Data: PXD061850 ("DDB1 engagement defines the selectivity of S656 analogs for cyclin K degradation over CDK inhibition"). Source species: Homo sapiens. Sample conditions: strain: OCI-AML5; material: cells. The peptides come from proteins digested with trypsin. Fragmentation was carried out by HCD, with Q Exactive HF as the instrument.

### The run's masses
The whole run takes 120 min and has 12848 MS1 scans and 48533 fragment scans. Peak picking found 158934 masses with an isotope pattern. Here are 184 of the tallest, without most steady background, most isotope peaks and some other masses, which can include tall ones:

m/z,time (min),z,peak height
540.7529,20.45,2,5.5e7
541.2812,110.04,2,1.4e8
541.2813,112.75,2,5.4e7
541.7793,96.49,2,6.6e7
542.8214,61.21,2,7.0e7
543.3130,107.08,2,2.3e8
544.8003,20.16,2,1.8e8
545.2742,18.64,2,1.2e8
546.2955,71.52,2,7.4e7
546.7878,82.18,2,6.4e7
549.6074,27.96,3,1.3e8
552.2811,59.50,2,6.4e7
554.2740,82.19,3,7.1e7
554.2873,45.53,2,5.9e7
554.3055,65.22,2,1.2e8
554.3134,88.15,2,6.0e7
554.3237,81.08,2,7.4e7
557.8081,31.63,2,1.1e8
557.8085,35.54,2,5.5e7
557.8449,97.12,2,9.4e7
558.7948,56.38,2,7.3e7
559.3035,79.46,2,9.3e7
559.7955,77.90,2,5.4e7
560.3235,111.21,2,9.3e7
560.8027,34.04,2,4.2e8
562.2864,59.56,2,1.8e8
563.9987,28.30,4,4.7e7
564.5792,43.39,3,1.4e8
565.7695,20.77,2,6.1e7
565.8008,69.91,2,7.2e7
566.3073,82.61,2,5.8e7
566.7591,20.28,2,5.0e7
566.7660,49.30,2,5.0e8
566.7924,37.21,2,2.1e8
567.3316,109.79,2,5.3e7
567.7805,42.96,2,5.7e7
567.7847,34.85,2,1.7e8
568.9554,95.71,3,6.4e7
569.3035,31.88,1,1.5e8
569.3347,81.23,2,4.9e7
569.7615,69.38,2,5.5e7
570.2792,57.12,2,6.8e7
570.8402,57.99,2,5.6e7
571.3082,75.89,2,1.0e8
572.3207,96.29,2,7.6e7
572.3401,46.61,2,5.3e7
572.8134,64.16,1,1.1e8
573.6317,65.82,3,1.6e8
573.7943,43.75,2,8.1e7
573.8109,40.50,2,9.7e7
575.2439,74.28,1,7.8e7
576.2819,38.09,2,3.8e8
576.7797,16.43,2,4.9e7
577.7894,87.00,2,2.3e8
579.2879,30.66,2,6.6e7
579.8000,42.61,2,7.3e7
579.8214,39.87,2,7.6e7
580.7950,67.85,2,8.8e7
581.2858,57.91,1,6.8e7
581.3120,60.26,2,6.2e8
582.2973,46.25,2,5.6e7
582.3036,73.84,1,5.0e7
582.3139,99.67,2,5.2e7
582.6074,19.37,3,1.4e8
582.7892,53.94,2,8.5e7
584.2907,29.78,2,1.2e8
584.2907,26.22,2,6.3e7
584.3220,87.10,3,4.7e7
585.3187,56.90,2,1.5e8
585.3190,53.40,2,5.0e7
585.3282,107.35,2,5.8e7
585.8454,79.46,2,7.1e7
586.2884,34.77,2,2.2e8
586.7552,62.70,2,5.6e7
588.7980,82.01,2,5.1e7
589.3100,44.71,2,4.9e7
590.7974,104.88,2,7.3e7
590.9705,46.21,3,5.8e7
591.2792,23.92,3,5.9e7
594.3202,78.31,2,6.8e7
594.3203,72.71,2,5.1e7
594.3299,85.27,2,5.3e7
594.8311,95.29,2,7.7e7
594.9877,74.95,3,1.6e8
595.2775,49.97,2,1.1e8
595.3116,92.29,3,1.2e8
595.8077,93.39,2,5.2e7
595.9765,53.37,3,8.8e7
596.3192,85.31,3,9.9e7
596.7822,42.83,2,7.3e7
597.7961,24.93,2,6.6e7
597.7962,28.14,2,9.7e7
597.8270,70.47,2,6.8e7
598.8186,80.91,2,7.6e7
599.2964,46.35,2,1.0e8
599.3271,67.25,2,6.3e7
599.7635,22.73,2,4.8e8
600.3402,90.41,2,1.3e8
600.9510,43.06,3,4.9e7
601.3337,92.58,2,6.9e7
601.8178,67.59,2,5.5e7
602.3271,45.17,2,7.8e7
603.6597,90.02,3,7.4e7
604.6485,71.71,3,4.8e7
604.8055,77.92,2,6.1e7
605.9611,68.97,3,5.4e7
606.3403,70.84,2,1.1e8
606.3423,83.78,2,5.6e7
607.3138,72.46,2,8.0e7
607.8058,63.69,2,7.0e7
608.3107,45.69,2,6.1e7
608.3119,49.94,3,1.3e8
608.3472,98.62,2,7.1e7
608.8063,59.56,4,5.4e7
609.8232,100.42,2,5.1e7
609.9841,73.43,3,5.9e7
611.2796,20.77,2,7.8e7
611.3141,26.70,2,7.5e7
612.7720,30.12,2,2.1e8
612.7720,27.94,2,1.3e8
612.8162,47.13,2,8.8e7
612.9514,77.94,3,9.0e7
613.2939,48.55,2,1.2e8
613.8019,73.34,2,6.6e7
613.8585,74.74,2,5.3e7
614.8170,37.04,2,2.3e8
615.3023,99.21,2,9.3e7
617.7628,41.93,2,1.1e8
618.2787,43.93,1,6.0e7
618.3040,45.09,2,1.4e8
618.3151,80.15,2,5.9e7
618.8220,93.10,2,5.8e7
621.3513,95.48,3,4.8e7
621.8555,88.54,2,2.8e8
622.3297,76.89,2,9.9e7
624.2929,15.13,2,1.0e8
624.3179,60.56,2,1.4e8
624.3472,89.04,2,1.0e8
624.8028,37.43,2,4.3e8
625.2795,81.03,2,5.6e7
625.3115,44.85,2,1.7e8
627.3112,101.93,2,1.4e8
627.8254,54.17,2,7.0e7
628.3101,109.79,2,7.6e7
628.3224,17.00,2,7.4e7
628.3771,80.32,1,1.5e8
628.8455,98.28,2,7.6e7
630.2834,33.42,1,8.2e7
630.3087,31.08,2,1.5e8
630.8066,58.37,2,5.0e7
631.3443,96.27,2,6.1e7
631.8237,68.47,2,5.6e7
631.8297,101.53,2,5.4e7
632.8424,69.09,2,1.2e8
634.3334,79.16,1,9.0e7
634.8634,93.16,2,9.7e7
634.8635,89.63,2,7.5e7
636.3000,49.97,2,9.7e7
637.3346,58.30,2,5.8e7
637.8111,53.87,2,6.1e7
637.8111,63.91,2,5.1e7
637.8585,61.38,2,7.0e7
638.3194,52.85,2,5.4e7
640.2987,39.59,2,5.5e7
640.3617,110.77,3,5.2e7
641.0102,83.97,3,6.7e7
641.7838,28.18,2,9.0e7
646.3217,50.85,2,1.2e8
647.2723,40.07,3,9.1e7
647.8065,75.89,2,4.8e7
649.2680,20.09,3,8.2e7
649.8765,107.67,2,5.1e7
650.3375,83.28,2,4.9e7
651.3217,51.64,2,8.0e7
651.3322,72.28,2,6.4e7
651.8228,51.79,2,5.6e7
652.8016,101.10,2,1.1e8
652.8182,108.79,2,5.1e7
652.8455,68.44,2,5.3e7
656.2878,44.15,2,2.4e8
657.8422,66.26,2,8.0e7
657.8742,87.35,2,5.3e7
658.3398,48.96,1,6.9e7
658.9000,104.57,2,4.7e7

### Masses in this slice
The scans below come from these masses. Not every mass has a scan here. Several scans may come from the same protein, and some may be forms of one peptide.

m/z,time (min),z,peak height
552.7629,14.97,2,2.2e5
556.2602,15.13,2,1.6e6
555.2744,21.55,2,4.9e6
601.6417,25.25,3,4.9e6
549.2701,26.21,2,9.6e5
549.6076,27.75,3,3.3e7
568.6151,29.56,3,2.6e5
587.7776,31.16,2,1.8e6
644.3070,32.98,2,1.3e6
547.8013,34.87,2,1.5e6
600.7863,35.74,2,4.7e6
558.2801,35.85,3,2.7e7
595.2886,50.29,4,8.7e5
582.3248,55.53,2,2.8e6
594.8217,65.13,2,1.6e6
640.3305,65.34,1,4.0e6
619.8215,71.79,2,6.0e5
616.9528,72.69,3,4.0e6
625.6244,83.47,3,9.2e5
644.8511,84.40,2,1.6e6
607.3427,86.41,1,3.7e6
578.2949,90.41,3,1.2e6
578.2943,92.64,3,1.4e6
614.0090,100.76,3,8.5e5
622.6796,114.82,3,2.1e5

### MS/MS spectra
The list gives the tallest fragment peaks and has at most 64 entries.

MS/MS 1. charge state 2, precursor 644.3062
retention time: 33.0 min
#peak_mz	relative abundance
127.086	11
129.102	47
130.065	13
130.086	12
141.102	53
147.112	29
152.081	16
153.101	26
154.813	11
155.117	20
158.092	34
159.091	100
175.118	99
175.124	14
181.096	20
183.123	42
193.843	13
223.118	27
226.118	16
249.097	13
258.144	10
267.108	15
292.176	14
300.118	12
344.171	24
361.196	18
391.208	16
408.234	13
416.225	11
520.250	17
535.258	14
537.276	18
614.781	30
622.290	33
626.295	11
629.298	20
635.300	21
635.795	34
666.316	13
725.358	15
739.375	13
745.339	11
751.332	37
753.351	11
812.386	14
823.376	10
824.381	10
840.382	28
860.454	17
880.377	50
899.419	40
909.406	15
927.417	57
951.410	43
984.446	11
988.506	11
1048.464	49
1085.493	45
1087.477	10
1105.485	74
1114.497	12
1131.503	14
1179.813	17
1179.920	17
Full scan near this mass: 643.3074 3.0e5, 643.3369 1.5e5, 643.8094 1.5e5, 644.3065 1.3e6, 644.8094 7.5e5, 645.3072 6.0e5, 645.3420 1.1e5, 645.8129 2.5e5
Fragment assignments: 175.118 is y1 +R, 361.196 is y2 +W, 535.258 is y4 +SS, 622.290 is y5 +S, 751.332 is y6 +E, 880.377 is y7 +E, 951.410 is y8 +A, 1048.464 is y9 +P, 1105.485 is y10 +G, 183.123 is b1 +[+26.0157]-R, 408.234 is b4 +GPA, 537.276 is b5 +E, 666.316 is b6 +E, 753.351 is b7 +S, 840.382 is b8 +S, 927.417 is b9 +S, 158.092 is y1-17, 344.171 is y2-17, 1087.477 is y10-18, 223.118 is b2-17, 391.208 is b4-17, 520.250 is b5-17, 909.406 is b9-18, 725.358 is a7, 812.386 is a8, 899.419 is a9, 635.300 is parent-18^2, 635.795 is parent-17^2, 226.118 is int. GPA, 159.091 is imm W
Best match: [+26.0157]-RGPAEESSSWR [high]
From: Eukaryotic translation initiation factor 3 subunit A (EIF3A, Q14152)

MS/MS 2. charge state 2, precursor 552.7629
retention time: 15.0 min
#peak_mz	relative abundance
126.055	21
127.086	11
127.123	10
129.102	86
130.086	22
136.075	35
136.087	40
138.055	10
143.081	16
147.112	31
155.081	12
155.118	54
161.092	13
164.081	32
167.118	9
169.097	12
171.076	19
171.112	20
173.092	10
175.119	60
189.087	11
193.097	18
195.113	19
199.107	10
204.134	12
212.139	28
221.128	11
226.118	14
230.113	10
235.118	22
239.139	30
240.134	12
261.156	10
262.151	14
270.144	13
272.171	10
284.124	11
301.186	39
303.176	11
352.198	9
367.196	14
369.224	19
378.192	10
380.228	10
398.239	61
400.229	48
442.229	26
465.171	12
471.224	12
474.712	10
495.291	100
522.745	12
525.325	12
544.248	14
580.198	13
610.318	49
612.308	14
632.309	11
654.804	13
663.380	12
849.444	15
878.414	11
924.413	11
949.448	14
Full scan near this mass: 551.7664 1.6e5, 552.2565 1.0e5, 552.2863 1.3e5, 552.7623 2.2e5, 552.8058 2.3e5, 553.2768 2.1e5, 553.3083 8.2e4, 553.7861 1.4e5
Fragment assignments: 175.119 is y1 +R, 272.171 is y2 +P, 369.224 is y3 +P, 525.325 is y4 +R, 378.192 is y6^2 +DD, 471.224 is y8^2 +AD, 164.081 is b1 +[+26.0157]-H, 235.118 is b2 +A, 465.171 is b4 +DD, 580.198 is b5 +D, 352.198 is y3-17, 924.413 is y8-17, 136.087 is a1, 544.248 is parent-17^2
Best match: [+26.0157]-HADDDRPPR [moderate]
From: Eukaryotic translation initiation factor 3 subunit A (EIF3A, Q14152), if the peptide is right

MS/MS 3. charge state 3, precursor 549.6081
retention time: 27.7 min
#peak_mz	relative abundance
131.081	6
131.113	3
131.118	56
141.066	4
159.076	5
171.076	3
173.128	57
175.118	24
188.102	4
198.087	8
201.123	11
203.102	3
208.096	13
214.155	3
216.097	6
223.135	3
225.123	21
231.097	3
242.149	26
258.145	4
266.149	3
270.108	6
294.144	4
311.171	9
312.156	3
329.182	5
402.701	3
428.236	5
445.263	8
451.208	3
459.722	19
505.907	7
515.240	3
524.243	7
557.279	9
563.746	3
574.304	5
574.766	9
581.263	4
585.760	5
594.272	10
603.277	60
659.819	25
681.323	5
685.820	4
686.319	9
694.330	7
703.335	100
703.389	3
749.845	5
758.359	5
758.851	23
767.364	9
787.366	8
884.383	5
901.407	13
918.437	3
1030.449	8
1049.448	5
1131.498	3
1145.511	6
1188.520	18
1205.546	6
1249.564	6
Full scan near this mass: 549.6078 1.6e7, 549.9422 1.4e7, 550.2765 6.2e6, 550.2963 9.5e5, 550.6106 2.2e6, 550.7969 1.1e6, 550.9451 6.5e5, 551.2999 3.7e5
Fragment assignments: 175.118 is y1 +R, 445.263 is y3 +NR, 223.135 is y3^2, 574.304 is y4 +E, 402.701 is y6^2 +TE, 918.437 is y7 +N, 459.722 is y7^2, 524.243 is y8^2 +E, 574.766 is y9^2 +T, 1205.546 is y10 +G, 603.277 is y10^2, 659.819 is y11^2 +I, 767.364 is y13^2 +QS, 242.149 is b2 +LQ, 329.182 is b3 +S, 428.236 is y3-17, 557.279 is y4-17, 686.319 is y5-17, 787.366 is y6-17, 901.407 is y7-17, 451.208 is y7-17^2, 1030.449 is y8-17, 515.240 is y8-18^2, 1131.498 is y9-17, 1188.520 is y10-17, 594.272 is y10-18^2, 694.330 is y12-18^2, 758.359 is y13-18^2, 758.851 is y13-17^2, 225.123 is b2-17, 311.171 is b3-18, 312.156 is b3-17, 214.155 is a2, 131.081 is int. GT-28, 141.066 is int. GT-18, 159.076 is int. GT, 173.128 is int. SI-28, 188.102 is int. QS-28, 198.087 is int. QS-18, 201.123 is int. SI, 203.102 is int. TE-28, 216.097 is int. QS, 231.097 is int. TE, 258.145 is int. SIG
Best match: LQSIGTENTEENRR [very high]
From: Fructose-bisphosphate aldolase A (ALDOA, P04075)

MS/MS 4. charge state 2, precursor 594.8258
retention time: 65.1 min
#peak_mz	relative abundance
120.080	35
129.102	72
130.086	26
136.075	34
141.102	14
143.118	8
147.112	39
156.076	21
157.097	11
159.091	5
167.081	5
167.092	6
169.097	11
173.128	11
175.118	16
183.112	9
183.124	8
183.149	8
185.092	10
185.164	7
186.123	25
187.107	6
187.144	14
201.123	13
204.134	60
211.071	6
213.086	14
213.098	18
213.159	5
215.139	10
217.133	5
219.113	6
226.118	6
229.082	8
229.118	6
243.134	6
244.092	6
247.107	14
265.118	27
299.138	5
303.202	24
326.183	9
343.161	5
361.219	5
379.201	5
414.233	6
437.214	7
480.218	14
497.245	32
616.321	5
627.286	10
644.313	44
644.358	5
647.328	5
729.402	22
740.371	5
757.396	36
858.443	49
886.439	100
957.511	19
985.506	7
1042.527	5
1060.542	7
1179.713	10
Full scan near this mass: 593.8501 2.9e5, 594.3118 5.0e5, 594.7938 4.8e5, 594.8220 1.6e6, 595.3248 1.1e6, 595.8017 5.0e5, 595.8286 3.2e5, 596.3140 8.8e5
Fragment assignments: 147.112 is y1 +K, 204.134 is y2 +G, 303.202 is y3 +V, 183.124 is b1 +[+26.0157]-R, 497.245 is b4 +ANE, 644.313 is b5 +F, 757.396 is b6 +L, 379.201 is b6^2, 886.439 is b7 +E, 985.506 is b8 +V, 1042.527 is b9 +G, 129.102 is y1-18, 130.086 is y1-17, 186.123 is y2-18, 187.107 is y2-17, 414.233 is y4-18, 480.218 is b4-17, 627.286 is b5-17, 740.371 is b6-17, 616.321 is a5, 729.402 is a6, 858.443 is a7, 957.511 is a8, 157.097 is int. VG, 201.123 is int. EV-28, 215.139 is int. LE-28, 229.118 is int. EV, 243.134 is int. LE, 244.092 is int. NE, 120.080 is imm F
Best match: [+26.0157]-RANEFLEVGK [high]
From: Eukaryotic translation initiation factor 3 subunit A (EIF3A, Q14152)

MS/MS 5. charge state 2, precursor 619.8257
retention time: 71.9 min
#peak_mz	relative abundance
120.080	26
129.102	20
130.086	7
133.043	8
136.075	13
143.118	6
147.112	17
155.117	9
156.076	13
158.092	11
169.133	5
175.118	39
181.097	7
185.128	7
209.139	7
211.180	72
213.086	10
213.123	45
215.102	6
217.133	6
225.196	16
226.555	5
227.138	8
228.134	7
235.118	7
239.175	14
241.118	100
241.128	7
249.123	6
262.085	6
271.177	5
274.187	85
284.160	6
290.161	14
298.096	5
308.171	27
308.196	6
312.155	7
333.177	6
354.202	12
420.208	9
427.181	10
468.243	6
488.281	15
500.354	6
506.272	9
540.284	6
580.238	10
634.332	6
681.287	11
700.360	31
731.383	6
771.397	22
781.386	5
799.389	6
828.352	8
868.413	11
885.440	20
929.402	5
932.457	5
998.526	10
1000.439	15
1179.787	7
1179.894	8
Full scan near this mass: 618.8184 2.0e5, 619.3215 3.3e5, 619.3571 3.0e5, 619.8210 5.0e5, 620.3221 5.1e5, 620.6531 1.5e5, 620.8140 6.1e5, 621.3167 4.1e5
Fragment assignments: none
Best match: none found

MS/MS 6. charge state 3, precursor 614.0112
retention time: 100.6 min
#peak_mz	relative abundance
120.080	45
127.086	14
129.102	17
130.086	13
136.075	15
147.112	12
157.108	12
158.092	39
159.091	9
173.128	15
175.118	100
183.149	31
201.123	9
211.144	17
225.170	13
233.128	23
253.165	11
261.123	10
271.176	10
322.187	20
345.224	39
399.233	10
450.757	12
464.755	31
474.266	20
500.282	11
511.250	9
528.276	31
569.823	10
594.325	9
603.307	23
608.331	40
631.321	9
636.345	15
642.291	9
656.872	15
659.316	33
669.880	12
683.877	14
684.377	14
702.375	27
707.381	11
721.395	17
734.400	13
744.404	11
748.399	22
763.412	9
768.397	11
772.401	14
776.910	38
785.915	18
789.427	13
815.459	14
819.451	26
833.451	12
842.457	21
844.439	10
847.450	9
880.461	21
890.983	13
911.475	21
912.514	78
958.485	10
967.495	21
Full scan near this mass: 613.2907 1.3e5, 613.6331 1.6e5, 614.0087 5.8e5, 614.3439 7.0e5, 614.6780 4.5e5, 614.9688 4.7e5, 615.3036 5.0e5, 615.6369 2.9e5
Fragment assignments: 175.118 is y1 +R, 345.224 is y3 +GL, 474.266 is y4 +E, 603.307 is y5 +E, 702.375 is y6 +V, 815.459 is y7 +L, 912.514 is y8 +P, 656.872 is y11^2 +MLR, 721.395 is y12^2 +E, 785.915 is y13^2 +E, 842.457 is y14^2 +L, 399.233 is b3 +RLE, 528.276 is b4 +E, 659.316 is b5 +M, 772.401 is b6 +L, 464.755 is b7^2 +R, 569.823 is b9^2 +PL, 683.877 is b11^2 +VE, 748.399 is b12^2 +E, 776.910 is b13^2 +G, 833.451 is b14^2 +L, 157.108 is y1-18, 158.092 is y1-17, 271.176 is y2-17, 253.165 is b2-17, 127.086 is b2-17^2, 511.250 is b4-17, 642.291 is b5-17, 911.475 is b7-17, 768.397 is b13-17^2, 500.282 is a4, 631.321 is a5, 744.404 is a6, 608.331 is parent-17^3, 183.149 is int. PL-28, 211.144 is int. PL, 684.377 is b11^2+i
Best match: RLEEMLRPLVEEGLR [very high]
From: Delta-aminolevulinic acid dehydratase (ALAD, P13716)

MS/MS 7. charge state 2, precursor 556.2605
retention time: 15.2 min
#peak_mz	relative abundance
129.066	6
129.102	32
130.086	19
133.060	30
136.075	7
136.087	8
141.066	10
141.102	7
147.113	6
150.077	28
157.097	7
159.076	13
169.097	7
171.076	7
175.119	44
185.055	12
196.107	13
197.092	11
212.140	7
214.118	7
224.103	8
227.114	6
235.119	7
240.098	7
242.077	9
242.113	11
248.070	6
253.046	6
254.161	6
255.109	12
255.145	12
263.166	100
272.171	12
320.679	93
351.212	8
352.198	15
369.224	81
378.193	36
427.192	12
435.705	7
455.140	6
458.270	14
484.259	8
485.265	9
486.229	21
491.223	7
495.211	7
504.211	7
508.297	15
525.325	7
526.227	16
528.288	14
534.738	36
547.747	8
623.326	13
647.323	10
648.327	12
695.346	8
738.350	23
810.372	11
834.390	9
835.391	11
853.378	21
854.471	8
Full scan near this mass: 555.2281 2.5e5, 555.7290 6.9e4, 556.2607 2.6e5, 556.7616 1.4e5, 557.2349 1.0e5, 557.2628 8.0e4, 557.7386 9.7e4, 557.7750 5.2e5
Fragment assignments: 175.119 is y1 +R, 272.171 is y2 +P, 369.224 is y3 +P, 525.325 is y4 +R, 263.166 is y4^2, 320.679 is y5^2 +D, 378.193 is y6^2 +D, 435.705 is y7^2 +D, 486.229 is y8^2 +T, 141.066 is b1 +[+26.0157]-N, 242.113 is b2 +T, 254.161 is y2-18, 255.145 is y2-17, 351.212 is y3-18, 352.198 is y3-17, 508.297 is y4-17, 623.326 is y5-17, 738.350 is y6-17, 853.378 is y7-17, 427.192 is y7-17^2, 224.103 is b2-18, 455.140 is b4-17, 214.118 is a2, 547.747 is parent-17^2
Best match: [+26.0157]-NTDDDRPPR [high]
From: Eukaryotic translation initiation factor 3 subunit A (EIF3A, Q14152)

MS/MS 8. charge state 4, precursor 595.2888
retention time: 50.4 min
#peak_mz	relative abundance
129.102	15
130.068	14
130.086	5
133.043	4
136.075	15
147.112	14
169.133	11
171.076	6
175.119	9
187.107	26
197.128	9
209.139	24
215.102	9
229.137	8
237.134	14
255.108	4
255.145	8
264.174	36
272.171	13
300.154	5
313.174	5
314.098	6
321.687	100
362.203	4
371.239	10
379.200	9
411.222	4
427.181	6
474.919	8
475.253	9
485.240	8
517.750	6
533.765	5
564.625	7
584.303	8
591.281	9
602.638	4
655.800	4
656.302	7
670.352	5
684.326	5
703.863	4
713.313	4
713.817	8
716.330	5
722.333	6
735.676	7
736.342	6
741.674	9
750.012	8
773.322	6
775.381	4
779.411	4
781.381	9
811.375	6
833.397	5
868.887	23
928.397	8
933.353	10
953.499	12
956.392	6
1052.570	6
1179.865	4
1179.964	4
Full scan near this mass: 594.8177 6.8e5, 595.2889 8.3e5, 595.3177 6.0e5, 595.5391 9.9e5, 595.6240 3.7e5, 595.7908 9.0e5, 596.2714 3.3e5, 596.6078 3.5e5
Fragment assignments: 175.119 is y1 +R, 272.171 is y2 +P, 371.239 is y3 +V, 264.174 is y4^2 +R, 321.687 is y5^2 +D, 379.200 is y6^2 +D, 485.240 is y8^2 +PD, 474.919 is y12^3, 197.128 is b2 +[+26.0157]-LG, 427.181 is b4 +DD, 956.392 is b8, 811.375 is b14^2, 868.887 is b15^2 +D, 255.145 is y2-17, 313.174 is y5-17^2, 169.133 is a2, 928.397 is a8, 475.253 is y12^3+i
Best match: [+26.0157]-LGDDEDREPSLRPDDDRVPR [high]
From: Eukaryotic translation initiation factor 3 subunit A (EIF3A, Q14152)

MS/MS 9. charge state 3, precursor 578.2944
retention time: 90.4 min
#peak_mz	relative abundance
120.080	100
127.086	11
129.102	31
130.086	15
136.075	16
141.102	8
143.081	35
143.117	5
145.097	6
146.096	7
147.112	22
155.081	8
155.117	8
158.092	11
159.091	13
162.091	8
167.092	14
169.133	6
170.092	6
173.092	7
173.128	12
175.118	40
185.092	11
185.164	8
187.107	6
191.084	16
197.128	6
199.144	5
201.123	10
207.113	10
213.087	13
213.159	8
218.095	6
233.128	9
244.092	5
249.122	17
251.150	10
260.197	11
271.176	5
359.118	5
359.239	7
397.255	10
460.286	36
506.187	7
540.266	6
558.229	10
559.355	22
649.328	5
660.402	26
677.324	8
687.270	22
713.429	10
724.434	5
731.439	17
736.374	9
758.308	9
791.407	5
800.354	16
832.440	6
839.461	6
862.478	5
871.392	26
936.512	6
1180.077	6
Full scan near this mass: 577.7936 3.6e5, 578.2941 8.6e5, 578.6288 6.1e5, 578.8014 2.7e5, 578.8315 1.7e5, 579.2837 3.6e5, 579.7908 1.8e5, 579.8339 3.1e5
Fragment assignments: 175.118 is y1 +R, 359.239 is y3 +AL, 460.286 is y4 +T, 559.355 is y5 +V, 660.402 is y6 +T, 731.439 is y7 +A, 862.478 is y8 +M, 558.229 is b4, 687.270 is b5 +E, 800.354 is b6 +I, 871.392 is b7 +A, 158.092 is y1-17, 271.176 is y2-17, 713.429 is y7-18, 145.097 is int. AT-28, 155.081 is int. AT-18, 173.092 is int. AT, 173.128 is int. TV-28, 201.123 is int. TV, 120.080 is imm F
Best match: [+57.0215]-FSHEEIAMATVTALR [low]; FSH[+57.0215]EEIAMATVTALR [very low]
The site of the modification is ambiguous.
From: Fructose-bisphosphate aldolase A (ALDOA, P04075), if the peptide is right

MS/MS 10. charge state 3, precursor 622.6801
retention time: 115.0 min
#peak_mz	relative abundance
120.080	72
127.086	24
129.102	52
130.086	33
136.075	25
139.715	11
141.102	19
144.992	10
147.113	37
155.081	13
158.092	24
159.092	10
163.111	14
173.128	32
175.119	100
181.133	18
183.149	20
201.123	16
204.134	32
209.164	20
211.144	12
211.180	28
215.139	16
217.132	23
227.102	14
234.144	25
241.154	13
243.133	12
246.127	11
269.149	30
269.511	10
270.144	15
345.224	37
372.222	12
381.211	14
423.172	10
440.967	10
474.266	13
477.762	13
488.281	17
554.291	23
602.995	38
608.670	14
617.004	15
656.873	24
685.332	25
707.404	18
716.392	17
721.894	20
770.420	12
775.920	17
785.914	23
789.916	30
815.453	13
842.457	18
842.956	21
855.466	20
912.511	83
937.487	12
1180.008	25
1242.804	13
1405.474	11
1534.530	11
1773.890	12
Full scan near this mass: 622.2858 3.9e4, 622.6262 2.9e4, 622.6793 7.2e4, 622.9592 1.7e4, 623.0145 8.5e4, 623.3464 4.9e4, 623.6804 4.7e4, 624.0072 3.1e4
Against scan 6, the neutral mass is about 26.01 Da heavier. The peaks in common include scan 6's y1, y3, y4, y7, y8, y11^2, y13^2 and y14^2. Shifted by that mass, divided by the ion's charge: scan 6's b4 to 554.291, b5 to 685.332, b7^2 to 477.762, b13^2 to 789.916.
Fragment assignments: 175.119 is y1 +R, 345.224 is y3 +GL, 474.266 is y4 +E, 815.453 is y7 +LVE, 912.511 is y8 +P, 656.873 is y11^2 +MLR, 785.914 is y13^2 +EE, 842.457 is y14^2 +L, 554.291 is b4, 685.332 is b5 +M, 477.762 is b7^2 +LR, 789.916 is b13^2, 158.092 is y1-17, 937.487 is b7-17, 617.004 is parent-17^3, 842.956 is y14^2+i
Best match: [+26.0157]-RLEEMLRPLVEEGLR [moderate]
From: Delta-aminolevulinic acid dehydratase (ALAD, P13716), if the peptide is right

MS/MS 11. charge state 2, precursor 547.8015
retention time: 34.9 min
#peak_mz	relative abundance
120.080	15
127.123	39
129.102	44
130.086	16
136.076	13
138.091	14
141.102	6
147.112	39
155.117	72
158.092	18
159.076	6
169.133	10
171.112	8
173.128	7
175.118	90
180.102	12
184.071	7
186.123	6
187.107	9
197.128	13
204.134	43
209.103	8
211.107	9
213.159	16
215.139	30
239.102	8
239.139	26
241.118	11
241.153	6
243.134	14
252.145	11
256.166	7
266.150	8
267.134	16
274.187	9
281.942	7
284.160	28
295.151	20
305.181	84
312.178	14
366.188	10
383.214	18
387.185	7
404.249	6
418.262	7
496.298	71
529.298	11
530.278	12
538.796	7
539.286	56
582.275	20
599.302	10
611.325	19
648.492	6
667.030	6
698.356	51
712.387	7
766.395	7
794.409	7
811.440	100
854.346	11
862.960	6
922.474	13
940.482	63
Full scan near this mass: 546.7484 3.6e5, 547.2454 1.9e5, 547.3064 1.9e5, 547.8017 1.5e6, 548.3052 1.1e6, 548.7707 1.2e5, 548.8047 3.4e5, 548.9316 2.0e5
Fragment assignments: 175.118 is y1 +R, 312.178 is y2 +H, 383.214 is y3 +A, 496.298 is y4 +I, 611.325 is y5 +D, 698.356 is y6 +S, 811.440 is y7 +L, 940.482 is y8 +E, 155.117 is b1 +[+26.0157]-K, 284.160 is b2 +E, 599.302 is b5 +LSD, 712.387 is b6 +I, 158.092 is y1-17, 295.151 is y2-17, 366.188 is y3-17, 794.409 is y7-17, 922.474 is y8-18, 266.150 is b2-18, 267.134 is b2-17, 582.275 is b5-17, 766.395 is b7-17, 127.123 is a1, 256.166 is a2, 538.796 is parent-18^2, 539.286 is parent-17^2, 209.103 is int. AH, 215.139 is int. EL-28, 243.134 is int. EL, 387.185 is int. SDIA
Best match: [+26.0157]-KELSDIAHR [high]
From: Fructose-bisphosphate aldolase A (ALDOA, P04075)

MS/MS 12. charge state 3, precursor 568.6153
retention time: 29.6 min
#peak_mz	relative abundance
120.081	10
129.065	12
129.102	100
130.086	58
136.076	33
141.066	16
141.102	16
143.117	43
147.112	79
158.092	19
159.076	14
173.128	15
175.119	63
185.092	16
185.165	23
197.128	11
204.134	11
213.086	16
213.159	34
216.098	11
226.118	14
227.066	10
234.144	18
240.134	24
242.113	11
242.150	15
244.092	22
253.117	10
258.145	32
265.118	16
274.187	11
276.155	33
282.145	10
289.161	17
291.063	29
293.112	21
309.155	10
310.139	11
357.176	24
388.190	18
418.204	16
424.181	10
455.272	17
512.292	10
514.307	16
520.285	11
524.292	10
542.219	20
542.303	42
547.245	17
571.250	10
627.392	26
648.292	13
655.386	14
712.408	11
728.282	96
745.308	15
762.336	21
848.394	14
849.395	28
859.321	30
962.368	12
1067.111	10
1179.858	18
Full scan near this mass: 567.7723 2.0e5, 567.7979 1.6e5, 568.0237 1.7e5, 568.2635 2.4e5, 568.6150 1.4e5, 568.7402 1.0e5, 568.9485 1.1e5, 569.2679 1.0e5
Fragment assignments: 175.119 is y1 +R, 289.161 is y2 +N, 418.204 is y3 +E, 547.245 is y4 +E, 648.292 is y5 +T, 762.336 is y6 +N, 455.272 is b3 +[+57.0215]-RLQ, 542.303 is b4 +S, 655.386 is b5 +I, 712.408 is b6 +G, 158.092 is y1-17, 265.118 is y4-18^2, 745.308 is y6-17, 524.292 is b4-18, 514.307 is a4, 627.392 is a5, 240.134 is int. SIG-18, 258.145 is int. SIG
Best match: [+57.0215]-RLQSIGTENTEENR [moderate]
From: Fructose-bisphosphate aldolase A (ALDOA, P04075), if the peptide is right

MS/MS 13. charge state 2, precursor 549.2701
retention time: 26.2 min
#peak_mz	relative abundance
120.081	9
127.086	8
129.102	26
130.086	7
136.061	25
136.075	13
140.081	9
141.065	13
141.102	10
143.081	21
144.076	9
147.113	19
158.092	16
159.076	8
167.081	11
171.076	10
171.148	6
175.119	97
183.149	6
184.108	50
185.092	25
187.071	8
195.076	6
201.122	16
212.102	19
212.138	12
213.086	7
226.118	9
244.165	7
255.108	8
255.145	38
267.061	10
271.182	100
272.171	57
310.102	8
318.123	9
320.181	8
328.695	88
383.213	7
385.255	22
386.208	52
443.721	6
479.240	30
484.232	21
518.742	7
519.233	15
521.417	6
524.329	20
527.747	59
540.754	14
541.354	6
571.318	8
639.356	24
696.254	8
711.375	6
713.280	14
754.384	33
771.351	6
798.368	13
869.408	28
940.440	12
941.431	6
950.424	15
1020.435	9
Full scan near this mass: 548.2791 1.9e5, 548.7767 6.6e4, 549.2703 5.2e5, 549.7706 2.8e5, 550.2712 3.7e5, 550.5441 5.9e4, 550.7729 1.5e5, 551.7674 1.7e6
Fragment assignments: 175.119 is y1 +R, 272.171 is y2 +P, 385.255 is y3 +I, 541.354 is y4 +R, 271.182 is y4^2, 328.695 is y5^2 +D, 386.208 is y6^2 +D, 443.721 is y7^2 +D, 479.240 is y8^2 +A, 141.065 is b1 +[+26.0157]-N, 212.102 is b2 +A, 713.280 is b6, 158.092 is y1-17, 255.145 is y2-17, 524.329 is y4-17, 639.356 is y5-17, 320.181 is y5-17^2, 754.384 is y6-17, 869.408 is y7-17, 940.440 is y8-17, 195.076 is b2-17, 310.102 is b3-17, 696.254 is b6-17, 184.108 is a2, 540.754 is parent-17^2, 159.076 is int. AD-28, 187.071 is int. AD
Best match: [+26.0157]-NADDDRIPR [high]
From: Eukaryotic translation initiation factor 3 subunit A (EIF3A, Q14152)

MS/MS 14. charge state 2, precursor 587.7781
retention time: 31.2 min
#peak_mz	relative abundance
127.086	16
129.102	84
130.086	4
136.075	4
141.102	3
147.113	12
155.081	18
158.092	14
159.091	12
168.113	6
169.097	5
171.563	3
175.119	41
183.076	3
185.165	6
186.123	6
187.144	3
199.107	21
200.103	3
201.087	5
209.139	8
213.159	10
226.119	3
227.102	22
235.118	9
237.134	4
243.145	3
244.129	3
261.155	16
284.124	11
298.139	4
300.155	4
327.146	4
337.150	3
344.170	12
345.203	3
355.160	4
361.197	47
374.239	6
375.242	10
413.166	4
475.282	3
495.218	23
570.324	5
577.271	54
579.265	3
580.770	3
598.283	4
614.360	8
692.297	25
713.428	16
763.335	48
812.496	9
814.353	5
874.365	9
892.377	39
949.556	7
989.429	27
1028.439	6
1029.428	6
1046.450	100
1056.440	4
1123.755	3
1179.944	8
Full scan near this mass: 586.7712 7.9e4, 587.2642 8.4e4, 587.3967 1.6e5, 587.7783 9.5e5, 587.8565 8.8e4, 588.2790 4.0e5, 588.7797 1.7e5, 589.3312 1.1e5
Fragment assignments: 175.119 is y1 +R, 361.197 is y2 +W, 577.271 is y4 +SE, 692.297 is y5 +D, 763.335 is y6 +A, 892.377 is y7 +E, 989.429 is y8 +P, 495.218 is y8^2, 1046.450 is y9 +G, 186.123 is b2 +KG, 598.283 is b6, 814.353 is b8 +SE, 158.092 is y1-17, 344.170 is y2-17, 874.365 is y7-18, 1028.439 is y9-18, 1029.428 is y9-17, 168.113 is b2-18, 169.097 is b2-17, 579.265 is parent-17^2, 127.086 is int. GP-28, 155.081 is int. GP, 183.076 is int. EA-18, 199.107 is int. PE-28, 201.087 is int. EA, 227.102 is int. PE, 284.124 is int. GPE, 298.139 is int. PEA, 355.160 is int. GPEA, 413.166 is int. PEAD, 159.091 is imm W
Best match: KGPEADSEWR [very high]
From: Eukaryotic translation initiation factor 3 subunit A (EIF3A, Q14152)

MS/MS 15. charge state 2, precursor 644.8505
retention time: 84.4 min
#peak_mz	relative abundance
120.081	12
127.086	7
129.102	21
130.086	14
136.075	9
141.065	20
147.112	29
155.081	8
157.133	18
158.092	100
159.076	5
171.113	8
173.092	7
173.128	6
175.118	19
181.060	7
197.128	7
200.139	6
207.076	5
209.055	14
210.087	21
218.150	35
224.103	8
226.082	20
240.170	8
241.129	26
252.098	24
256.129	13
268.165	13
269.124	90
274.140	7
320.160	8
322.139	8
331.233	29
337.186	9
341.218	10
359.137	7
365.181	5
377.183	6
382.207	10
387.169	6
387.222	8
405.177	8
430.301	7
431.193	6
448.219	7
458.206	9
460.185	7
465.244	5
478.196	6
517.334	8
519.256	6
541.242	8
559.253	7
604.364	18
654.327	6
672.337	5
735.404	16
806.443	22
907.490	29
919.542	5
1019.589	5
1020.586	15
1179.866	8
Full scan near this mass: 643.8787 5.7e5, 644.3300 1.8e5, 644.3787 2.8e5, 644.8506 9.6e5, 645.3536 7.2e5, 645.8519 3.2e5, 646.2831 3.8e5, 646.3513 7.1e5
Fragment assignments: 147.112 is y1 +K, 218.150 is y2 +A, 331.233 is y3 +L, 430.301 is y4 +V, 517.334 is y5 +S, 604.364 is y6 +S, 735.404 is y7 +M, 806.443 is y8 +A, 907.490 is y9 +T, 141.065 is b1 +[+26.0157]-N, 269.124 is b2 +Q, 382.207 is b3 +L, 129.102 is y1-18, 130.086 is y1-17, 200.139 is y2-18, 252.098 is b2-17, 365.181 is b3-17, 465.244 is b4-18, 241.129 is a2, 155.081 is int. TA-18, 173.092 is int. TA, 256.129 is int. SSV-18, 274.140 is int. SSV, 387.222 is int. SSVL, 405.177 is int. MSSV
Best match: [+26.0157]-NQLTAMSSVLAK [high]
From: Eukaryotic translation initiation factor 3 subunit A (EIF3A, Q14152)

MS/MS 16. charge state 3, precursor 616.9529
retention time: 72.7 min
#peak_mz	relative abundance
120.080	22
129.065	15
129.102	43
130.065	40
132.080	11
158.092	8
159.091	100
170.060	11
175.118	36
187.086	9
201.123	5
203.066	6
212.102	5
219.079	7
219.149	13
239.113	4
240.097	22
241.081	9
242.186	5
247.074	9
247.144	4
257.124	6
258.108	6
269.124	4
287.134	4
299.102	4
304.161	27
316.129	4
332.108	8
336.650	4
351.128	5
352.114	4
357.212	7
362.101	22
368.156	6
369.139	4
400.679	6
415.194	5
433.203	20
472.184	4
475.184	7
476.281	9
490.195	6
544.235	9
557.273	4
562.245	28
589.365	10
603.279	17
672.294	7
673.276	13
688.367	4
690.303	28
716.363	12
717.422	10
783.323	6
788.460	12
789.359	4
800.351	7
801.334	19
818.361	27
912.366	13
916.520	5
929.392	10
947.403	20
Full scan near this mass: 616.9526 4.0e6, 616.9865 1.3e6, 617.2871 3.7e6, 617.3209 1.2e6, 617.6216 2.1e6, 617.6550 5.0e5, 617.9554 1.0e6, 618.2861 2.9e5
Fragment assignments: 175.118 is y1 +R, 304.161 is y2 +E, 433.203 is y3 +E, 562.245 is y4 +E, 690.303 is y5 +Q, 818.361 is y6 +Q, 947.403 is y7 +E, 242.186 is b2 +IK, 357.212 is b3 +D, 603.279 is b5 +MD, 716.363 is b6 +L, 158.092 is y1-17, 287.134 is y2-17, 415.194 is y3-18, 544.235 is y4-18, 672.294 is y5-18, 673.276 is y5-17, 336.650 is y5-18^2, 800.351 is y6-18, 801.334 is y6-17, 400.679 is y6-18^2, 929.392 is y7-18, 688.367 is a6, 219.079 is int. DM-28, 240.097 is int. EQ-18, 247.074 is int. DM, 257.124 is int. QQ, 258.108 is int. EQ, 316.129 is int. WE, 362.101 is int. DMD, 475.184 is int. DMDL, 490.195 is int. KDMD, 557.273 is int. LWEQ, 159.091 is imm W
Best match: IKDMDLWEQQEEER [very high]
From: Eukaryotic translation initiation factor 3 subunit A (EIF3A, Q14152)

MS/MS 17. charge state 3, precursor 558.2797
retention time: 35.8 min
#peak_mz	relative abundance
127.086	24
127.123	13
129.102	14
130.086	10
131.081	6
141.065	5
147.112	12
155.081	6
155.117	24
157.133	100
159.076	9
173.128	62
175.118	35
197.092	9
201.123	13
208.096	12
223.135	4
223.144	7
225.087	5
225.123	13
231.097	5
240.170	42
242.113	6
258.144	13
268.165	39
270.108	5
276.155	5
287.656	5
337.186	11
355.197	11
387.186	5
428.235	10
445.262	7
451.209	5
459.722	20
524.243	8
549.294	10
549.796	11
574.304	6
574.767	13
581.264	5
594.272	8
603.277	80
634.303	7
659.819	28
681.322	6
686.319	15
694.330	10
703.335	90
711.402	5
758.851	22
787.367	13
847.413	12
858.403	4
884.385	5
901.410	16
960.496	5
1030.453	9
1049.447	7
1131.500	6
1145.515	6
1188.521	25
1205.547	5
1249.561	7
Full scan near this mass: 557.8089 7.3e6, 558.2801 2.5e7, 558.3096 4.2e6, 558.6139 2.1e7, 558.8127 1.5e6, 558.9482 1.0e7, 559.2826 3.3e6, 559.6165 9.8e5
Compared with scan 3, this peptide measures about 26.01 Da heavier. Recurring here: that scan's y3^2, y4, y7^2, y8^2, y9^2, y10, y10^2 and y11^2. Moved by the same mass: scan 3's b2 to 268.165, b3 to 355.197.
Fragment assignments: 175.118 is y1 +R, 445.262 is y3 +NR, 223.135 is y3^2, 574.304 is y4 +E, 287.656 is y4^2, 459.722 is y7^2 +NTE, 524.243 is y8^2 +E, 574.767 is y9^2 +T, 1205.547 is y10 +G, 603.277 is y10^2, 659.819 is y11^2 +I, 268.165 is b2 +[+26.0157]-LQ, 355.197 is b3 +S, 428.235 is y3-17, 686.319 is y5-17, 787.367 is y6-17, 901.410 is y7-17, 451.209 is y7-17^2, 1030.453 is y8-17, 1131.500 is y9-17, 1188.521 is y10-17, 594.272 is y10-18^2, 694.330 is y12-18^2, 758.851 is y13-17^2, 337.186 is b3-18, 240.170 is a2, 131.081 is int. GT-28, 141.065 is int. GT-18, 159.076 is int. GT, 173.128 is int. SI-28, 201.123 is int. SI, 231.097 is int. TE, 258.144 is int. SIG
Best match: [+26.0157]-LQSIGTENTEENRR [high]
From: Fructose-bisphosphate aldolase A (ALDOA, P04075)

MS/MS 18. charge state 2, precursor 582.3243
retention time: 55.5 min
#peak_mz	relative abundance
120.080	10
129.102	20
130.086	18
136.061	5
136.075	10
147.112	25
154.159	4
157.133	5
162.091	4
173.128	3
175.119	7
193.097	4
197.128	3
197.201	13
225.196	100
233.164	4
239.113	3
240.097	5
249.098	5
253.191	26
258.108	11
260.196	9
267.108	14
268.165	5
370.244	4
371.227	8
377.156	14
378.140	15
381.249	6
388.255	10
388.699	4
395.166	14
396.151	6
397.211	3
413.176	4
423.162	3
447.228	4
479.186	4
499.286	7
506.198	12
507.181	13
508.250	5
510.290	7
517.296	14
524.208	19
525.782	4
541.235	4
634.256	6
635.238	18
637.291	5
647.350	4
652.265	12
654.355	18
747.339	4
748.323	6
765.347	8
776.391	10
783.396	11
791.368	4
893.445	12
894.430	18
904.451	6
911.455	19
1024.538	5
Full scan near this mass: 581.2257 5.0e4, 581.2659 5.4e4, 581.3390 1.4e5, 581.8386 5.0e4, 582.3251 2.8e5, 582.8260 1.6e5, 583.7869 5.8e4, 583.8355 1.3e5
Fragment assignments: 147.112 is y1 +K, 260.196 is y2 +I, 388.255 is y3 +Q, 517.296 is y4 +E, 654.355 is y5 +H, 783.396 is y6 +E, 911.455 is y7 +Q, 1024.538 is y8 +L, 253.191 is b2 +[+26.0157]-IL, 381.249 is b3 +Q, 510.290 is b4 +E, 647.350 is b5 +H, 776.391 is b6 +E, 388.699 is b6^2, 904.451 is b7 +Q, 129.102 is y1-18, 130.086 is y1-17, 370.244 is y3-18, 371.227 is y3-17, 499.286 is y4-18, 893.445 is y7-18, 894.430 is y7-17, 447.228 is y7-18^2, 225.196 is a2, 239.113 is int. EH-28, 240.097 is int. QE-18, 249.098 is int. EH-18, 258.108 is int. QE, 267.108 is int. EH, 377.156 is int. QEH-18, 378.140 is int. EHE-18, 395.166 is int. QEH, 396.151 is int. EHE, 508.250 is int. LQEH, 524.208 is int. QEHE
Best match: [+26.0157]-ILQEHEQIK [high]
From: Eukaryotic translation initiation factor 3 subunit A (EIF3A, Q14152)

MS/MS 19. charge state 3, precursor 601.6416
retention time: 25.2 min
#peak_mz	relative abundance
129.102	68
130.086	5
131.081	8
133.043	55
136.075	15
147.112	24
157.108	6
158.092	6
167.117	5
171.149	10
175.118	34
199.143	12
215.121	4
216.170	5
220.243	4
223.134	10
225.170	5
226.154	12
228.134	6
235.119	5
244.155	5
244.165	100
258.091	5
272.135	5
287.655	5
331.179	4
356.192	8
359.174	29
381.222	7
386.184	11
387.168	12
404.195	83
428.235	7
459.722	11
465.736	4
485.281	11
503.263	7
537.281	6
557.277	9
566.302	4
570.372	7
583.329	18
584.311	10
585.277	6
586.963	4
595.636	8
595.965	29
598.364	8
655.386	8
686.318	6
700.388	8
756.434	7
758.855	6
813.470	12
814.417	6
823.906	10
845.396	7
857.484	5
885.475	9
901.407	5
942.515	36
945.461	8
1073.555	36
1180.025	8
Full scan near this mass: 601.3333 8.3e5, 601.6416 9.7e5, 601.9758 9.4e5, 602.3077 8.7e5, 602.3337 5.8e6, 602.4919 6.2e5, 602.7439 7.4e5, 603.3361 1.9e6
Against scan 3, this peptide measures about 156.10 Da heavier. Shared peaks include that scan's y1, y3^2 and y7^2. Moved by the same mass: that scan's b3 to 485.281 (b4 here).
Fragment assignments: 175.118 is y1 +R, 223.134 is y3^2 +NR, 287.655 is y4^2 +E, 459.722 is y7^2 +NTE, 823.906 is y14^2, 485.281 is b4, 598.364 is b5 +I, 655.386 is b6 +G, 756.434 is b7 +T, 885.475 is b8 +E, 157.108 is y1-18, 158.092 is y1-17, 428.235 is y3-17, 557.277 is y4-17, 686.318 is y5-17, 901.407 is y7-17, 758.855 is y13-17^2, 381.222 is b3-17, 570.372 is a5, 857.484 is a8, 595.636 is parent-18^3, 595.965 is parent-17^3
Best match: RLQSIGTENTEENRR [very high]
From: Fructose-bisphosphate aldolase A (ALDOA, P04075)
Likely also present: KMEIYRPHK (2+, m/z 601.33): 147.112 is y1, 700.388 is y5, 813.470 is y6, 942.515 is y7, 1073.555 is y8

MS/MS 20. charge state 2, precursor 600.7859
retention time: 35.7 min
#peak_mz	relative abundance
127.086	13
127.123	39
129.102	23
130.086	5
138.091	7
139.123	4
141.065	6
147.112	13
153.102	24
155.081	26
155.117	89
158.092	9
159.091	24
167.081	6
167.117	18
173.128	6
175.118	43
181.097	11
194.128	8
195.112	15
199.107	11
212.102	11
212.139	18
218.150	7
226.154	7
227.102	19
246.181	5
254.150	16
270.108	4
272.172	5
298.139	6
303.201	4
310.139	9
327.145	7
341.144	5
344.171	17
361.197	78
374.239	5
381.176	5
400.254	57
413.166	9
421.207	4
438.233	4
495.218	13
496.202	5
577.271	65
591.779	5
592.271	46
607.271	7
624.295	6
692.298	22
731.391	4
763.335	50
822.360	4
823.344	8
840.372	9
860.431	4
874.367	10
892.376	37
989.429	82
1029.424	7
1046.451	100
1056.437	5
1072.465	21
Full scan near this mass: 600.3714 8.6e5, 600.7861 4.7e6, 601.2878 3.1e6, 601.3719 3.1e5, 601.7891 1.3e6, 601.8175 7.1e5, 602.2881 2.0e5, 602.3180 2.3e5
Compared with scan 14, this peptide measures about 26.02 Da heavier. The peaks in common include that scan's y2, y4, y5, y6, y7, y8, y8^2 and y9. Moved by the same mass: that scan's b2 to 212.139, b6 to 624.295, b8 to 840.372.
Fragment assignments: 175.118 is y1 +R, 361.197 is y2 +W, 577.271 is y4 +SE, 692.298 is y5 +D, 763.335 is y6 +A, 892.376 is y7 +E, 989.429 is y8 +P, 495.218 is y8^2, 1046.451 is y9 +G, 155.117 is b1 +[+26.0157]-K, 212.139 is b2 +G, 438.233 is b4 +PE, 624.295 is b6 +AD, 840.372 is b8 +SE, 158.092 is y1-17, 344.171 is y2-17, 874.367 is y7-18, 1029.424 is y9-17, 194.128 is b2-18, 195.112 is b2-17, 421.207 is b4-17, 607.271 is b6-17, 822.360 is b8-18, 823.344 is b8-17, 127.123 is a1, 591.779 is parent-18^2, 592.271 is parent-17^2, 127.086 is int. GP-28, 155.081 is int. GP, 199.107 is int. PE-28, 227.102 is int. PE, 298.139 is int. PEA, 413.166 is int. PEAD, 159.091 is imm W
Best match: [+26.0157]-KGPEADSEWR [high]
From: Eukaryotic translation initiation factor 3 subunit A (EIF3A, Q14152)

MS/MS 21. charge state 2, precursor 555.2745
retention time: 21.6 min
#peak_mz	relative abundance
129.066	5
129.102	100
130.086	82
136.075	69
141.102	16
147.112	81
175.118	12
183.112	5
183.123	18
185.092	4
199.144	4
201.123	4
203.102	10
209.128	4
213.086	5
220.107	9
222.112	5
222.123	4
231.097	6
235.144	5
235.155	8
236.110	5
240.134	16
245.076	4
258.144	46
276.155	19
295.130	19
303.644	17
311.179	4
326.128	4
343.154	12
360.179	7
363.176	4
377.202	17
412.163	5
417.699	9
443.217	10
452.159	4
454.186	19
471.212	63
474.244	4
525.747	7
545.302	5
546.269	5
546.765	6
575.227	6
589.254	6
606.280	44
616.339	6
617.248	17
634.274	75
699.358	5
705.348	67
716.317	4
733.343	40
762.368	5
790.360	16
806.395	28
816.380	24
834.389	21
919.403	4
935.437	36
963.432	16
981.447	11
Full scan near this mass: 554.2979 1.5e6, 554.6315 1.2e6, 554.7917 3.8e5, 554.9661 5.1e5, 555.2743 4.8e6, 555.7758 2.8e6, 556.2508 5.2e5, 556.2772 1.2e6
Fragment assignments: 147.112 is y1 +K, 276.155 is y2 +E, 377.202 is y3 +T, 183.123 is b1 +[+26.0157]-R, 343.154 is b2 +C[+57.0215], 471.212 is b3 +Q, 634.274 is b4 +Y, 733.343 is b5 +V, 834.389 is b6 +T, 417.699 is b6^2, 963.432 is b7 +E, 129.102 is y1-18, 130.086 is y1-17, 258.144 is y2-18, 360.179 is y3-17, 326.128 is b2-17, 454.186 is b3-17, 617.248 is b4-17, 716.317 is b5-17, 816.380 is b6-18, 443.217 is a3, 606.280 is a4, 705.348 is a5, 806.395 is a6, 935.437 is a7, 546.269 is parent-18^2, 183.112 is int. VT-18, 201.123 is int. VT, 203.102 is int. TE-28, 213.086 is int. TE-18, 231.097 is int. TE, 452.159 is int. C[+57.0215]QY, 136.075 is imm Y
Best match: [+26.0157]-RC[+57.0215]QYVTEK [high]
From: Fructose-bisphosphate aldolase A (ALDOA, P04075) (or a close relative)

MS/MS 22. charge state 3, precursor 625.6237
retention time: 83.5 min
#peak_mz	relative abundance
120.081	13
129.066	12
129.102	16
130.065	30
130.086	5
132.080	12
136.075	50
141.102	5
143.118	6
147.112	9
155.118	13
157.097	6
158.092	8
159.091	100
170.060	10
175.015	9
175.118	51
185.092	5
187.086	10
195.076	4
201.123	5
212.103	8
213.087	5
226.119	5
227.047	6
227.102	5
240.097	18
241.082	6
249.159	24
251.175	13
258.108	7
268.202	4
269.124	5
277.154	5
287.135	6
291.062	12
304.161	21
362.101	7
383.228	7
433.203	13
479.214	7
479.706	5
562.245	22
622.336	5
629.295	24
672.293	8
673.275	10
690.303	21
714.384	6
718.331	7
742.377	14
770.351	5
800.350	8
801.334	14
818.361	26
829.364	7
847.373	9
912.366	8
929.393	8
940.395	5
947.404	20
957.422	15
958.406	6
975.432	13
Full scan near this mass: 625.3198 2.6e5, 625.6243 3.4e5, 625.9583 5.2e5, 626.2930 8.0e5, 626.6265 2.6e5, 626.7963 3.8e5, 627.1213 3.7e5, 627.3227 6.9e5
Relative to scan 16, this peptide measures about 26.01 Da heavier. Shared peaks include scan 16's y1, y2, y3, y4, y5, y6 and y7. Moved by the same mass: that scan's b2 to 268.202, b3 to 383.228, b5 to 629.295, b6 to 742.377.
Fragment assignments: 175.118 is y1 +R, 304.161 is y2 +E, 433.203 is y3 +E, 562.245 is y4 +E, 690.303 is y5 +Q, 818.361 is y6 +Q, 947.404 is y7 +E, 268.202 is b2 +[+26.0157]-IK, 383.228 is b3 +D, 629.295 is b5 +MD, 742.377 is b6 +L, 158.092 is y1-17, 287.135 is y2-17, 672.293 is y5-18, 673.275 is y5-17, 800.350 is y6-18, 801.334 is y6-17, 929.393 is y7-18, 251.175 is b2-17, 714.384 is a6, 240.097 is int. EQ-18, 258.108 is int. EQ, 362.101 is int. DMD, 159.091 is imm W
Best match: [+26.0157]-IKDMDLWEQQEEER [high]
From: Eukaryotic translation initiation factor 3 subunit A (EIF3A, Q14152)

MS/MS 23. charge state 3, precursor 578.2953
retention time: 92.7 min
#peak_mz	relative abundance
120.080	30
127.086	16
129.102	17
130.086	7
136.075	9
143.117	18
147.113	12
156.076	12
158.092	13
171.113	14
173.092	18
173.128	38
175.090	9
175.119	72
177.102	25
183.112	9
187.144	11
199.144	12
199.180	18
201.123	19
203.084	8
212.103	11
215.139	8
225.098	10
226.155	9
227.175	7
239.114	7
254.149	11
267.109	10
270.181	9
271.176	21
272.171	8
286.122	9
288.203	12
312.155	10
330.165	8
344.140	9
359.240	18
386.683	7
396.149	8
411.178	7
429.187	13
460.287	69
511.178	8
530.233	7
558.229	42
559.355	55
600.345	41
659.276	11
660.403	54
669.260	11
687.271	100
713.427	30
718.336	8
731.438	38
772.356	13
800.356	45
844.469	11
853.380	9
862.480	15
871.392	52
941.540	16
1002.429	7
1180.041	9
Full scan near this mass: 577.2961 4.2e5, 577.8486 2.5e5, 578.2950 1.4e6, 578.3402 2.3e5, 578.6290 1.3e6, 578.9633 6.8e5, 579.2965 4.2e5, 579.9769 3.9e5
Fragment assignments: 175.119 is y1 +R, 288.203 is y2 +L, 359.240 is y3 +A, 460.287 is y4 +T, 559.355 is y5 +V, 660.403 is y6 +T, 731.438 is y7 +A, 862.480 is y8 +M, 429.187 is b3 +[+57.0215]-FSH, 558.229 is b4 +E, 687.271 is b5 +E, 344.140 is b5^2, 800.356 is b6 +I, 871.392 is b7 +A, 1002.429 is b8 +M, 158.092 is y1-17, 271.176 is y2-17, 713.427 is y7-18, 844.469 is y8-18, 411.178 is b3-18, 669.260 is b5-18, 853.380 is b7-18, 177.102 is a1, 530.233 is a4, 659.276 is a5, 772.356 is a6, 173.092 is int. AT, 173.128 is int. TV-28, 175.090 is int. AM-28, 183.112 is int. TV-18, 201.123 is int. TV, 203.084 is int. AM, 225.098 is int. SH, 239.114 is int. HE-28, 267.109 is int. HE, 396.149 is int. HEE, 120.080 is imm F
Best match: [+57.0215]-FSHEEIAMATVTALR [low]; FSH[+57.0215]EEIAMATVTALR [very low]
The site of the modification is ambiguous.
From: Fructose-bisphosphate aldolase A (ALDOA, P04075), if the peptide is right

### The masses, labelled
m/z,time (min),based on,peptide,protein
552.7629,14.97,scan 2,[+26.0157]-HADDDRPPR (uncertain),"EIF3A, if the peptide is right"
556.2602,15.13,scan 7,[+26.0157]-NTDDDRPPR,EIF3A
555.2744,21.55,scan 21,[+26.0157]-RC[+57.0215]QYVTEK,ALDOA (or a close relative)
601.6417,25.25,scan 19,RLQSIGTENTEENRR,ALDOA
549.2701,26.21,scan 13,[+26.0157]-NADDDRIPR,EIF3A
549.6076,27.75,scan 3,LQSIGTENTEENRR,ALDOA
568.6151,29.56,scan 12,[+57.0215]-RLQSIGTENTEENR (uncertain),"ALDOA, if the peptide is right"
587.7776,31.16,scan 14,KGPEADSEWR,EIF3A
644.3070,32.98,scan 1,[+26.0157]-RGPAEESSSWR,EIF3A
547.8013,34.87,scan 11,[+26.0157]-KELSDIAHR,ALDOA
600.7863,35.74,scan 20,[+26.0157]-KGPEADSEWR,EIF3A
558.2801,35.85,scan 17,[+26.0157]-LQSIGTENTEENRR,ALDOA
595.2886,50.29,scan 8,[+26.0157]-LGDDEDREPSLRPDDDRVPR,EIF3A
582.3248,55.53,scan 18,[+26.0157]-ILQEHEQIK,EIF3A
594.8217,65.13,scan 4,[+26.0157]-RANEFLEVGK,EIF3A
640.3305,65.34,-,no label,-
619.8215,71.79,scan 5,no label,-
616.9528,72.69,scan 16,IKDMDLWEQQEEER,EIF3A
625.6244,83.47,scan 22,[+26.0157]-IKDMDLWEQQEEER,EIF3A
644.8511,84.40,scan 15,[+26.0157]-NQLTAMSSVLAK,EIF3A
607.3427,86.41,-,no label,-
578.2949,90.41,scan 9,[+57.0215]-FSHEEIAMATVTALR (only a guess),"ALDOA, if the peptide is right"
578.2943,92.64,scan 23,[+57.0215]-FSHEEIAMATVTALR (uncertain),"ALDOA, if the peptide is right"
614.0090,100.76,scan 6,RLEEMLRPLVEEGLR,ALAD
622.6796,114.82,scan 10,[+26.0157]-RLEEMLRPLVEEGLR (uncertain),"ALAD, if the peptide is right"

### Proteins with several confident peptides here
- Scans 1, 4, 7, 8, 13, 14, 15, 16, 18, 20 and 22: 9 peptides of Eukaryotic translation initiation factor 3 subunit A (EIF3A, Q14152). These scans cover residues 14-23, 521-532, 624-632, 719-732, 901-910, 940-959, 991-999, 1122-1130 and 1250-1260 of its 1382 residues. Scan 2 may belong here too.
- Scans 3, 11, 17, 19 and 21: 4 peptides of Fructose-bisphosphate aldolase A (ALDOA, P04075). These scans cover residues 14-22, 43-57 and 201-208 of its 364 residues. 1 of the peptides could also come from a close relative. Scans 9, 12 and 23 may belong here too.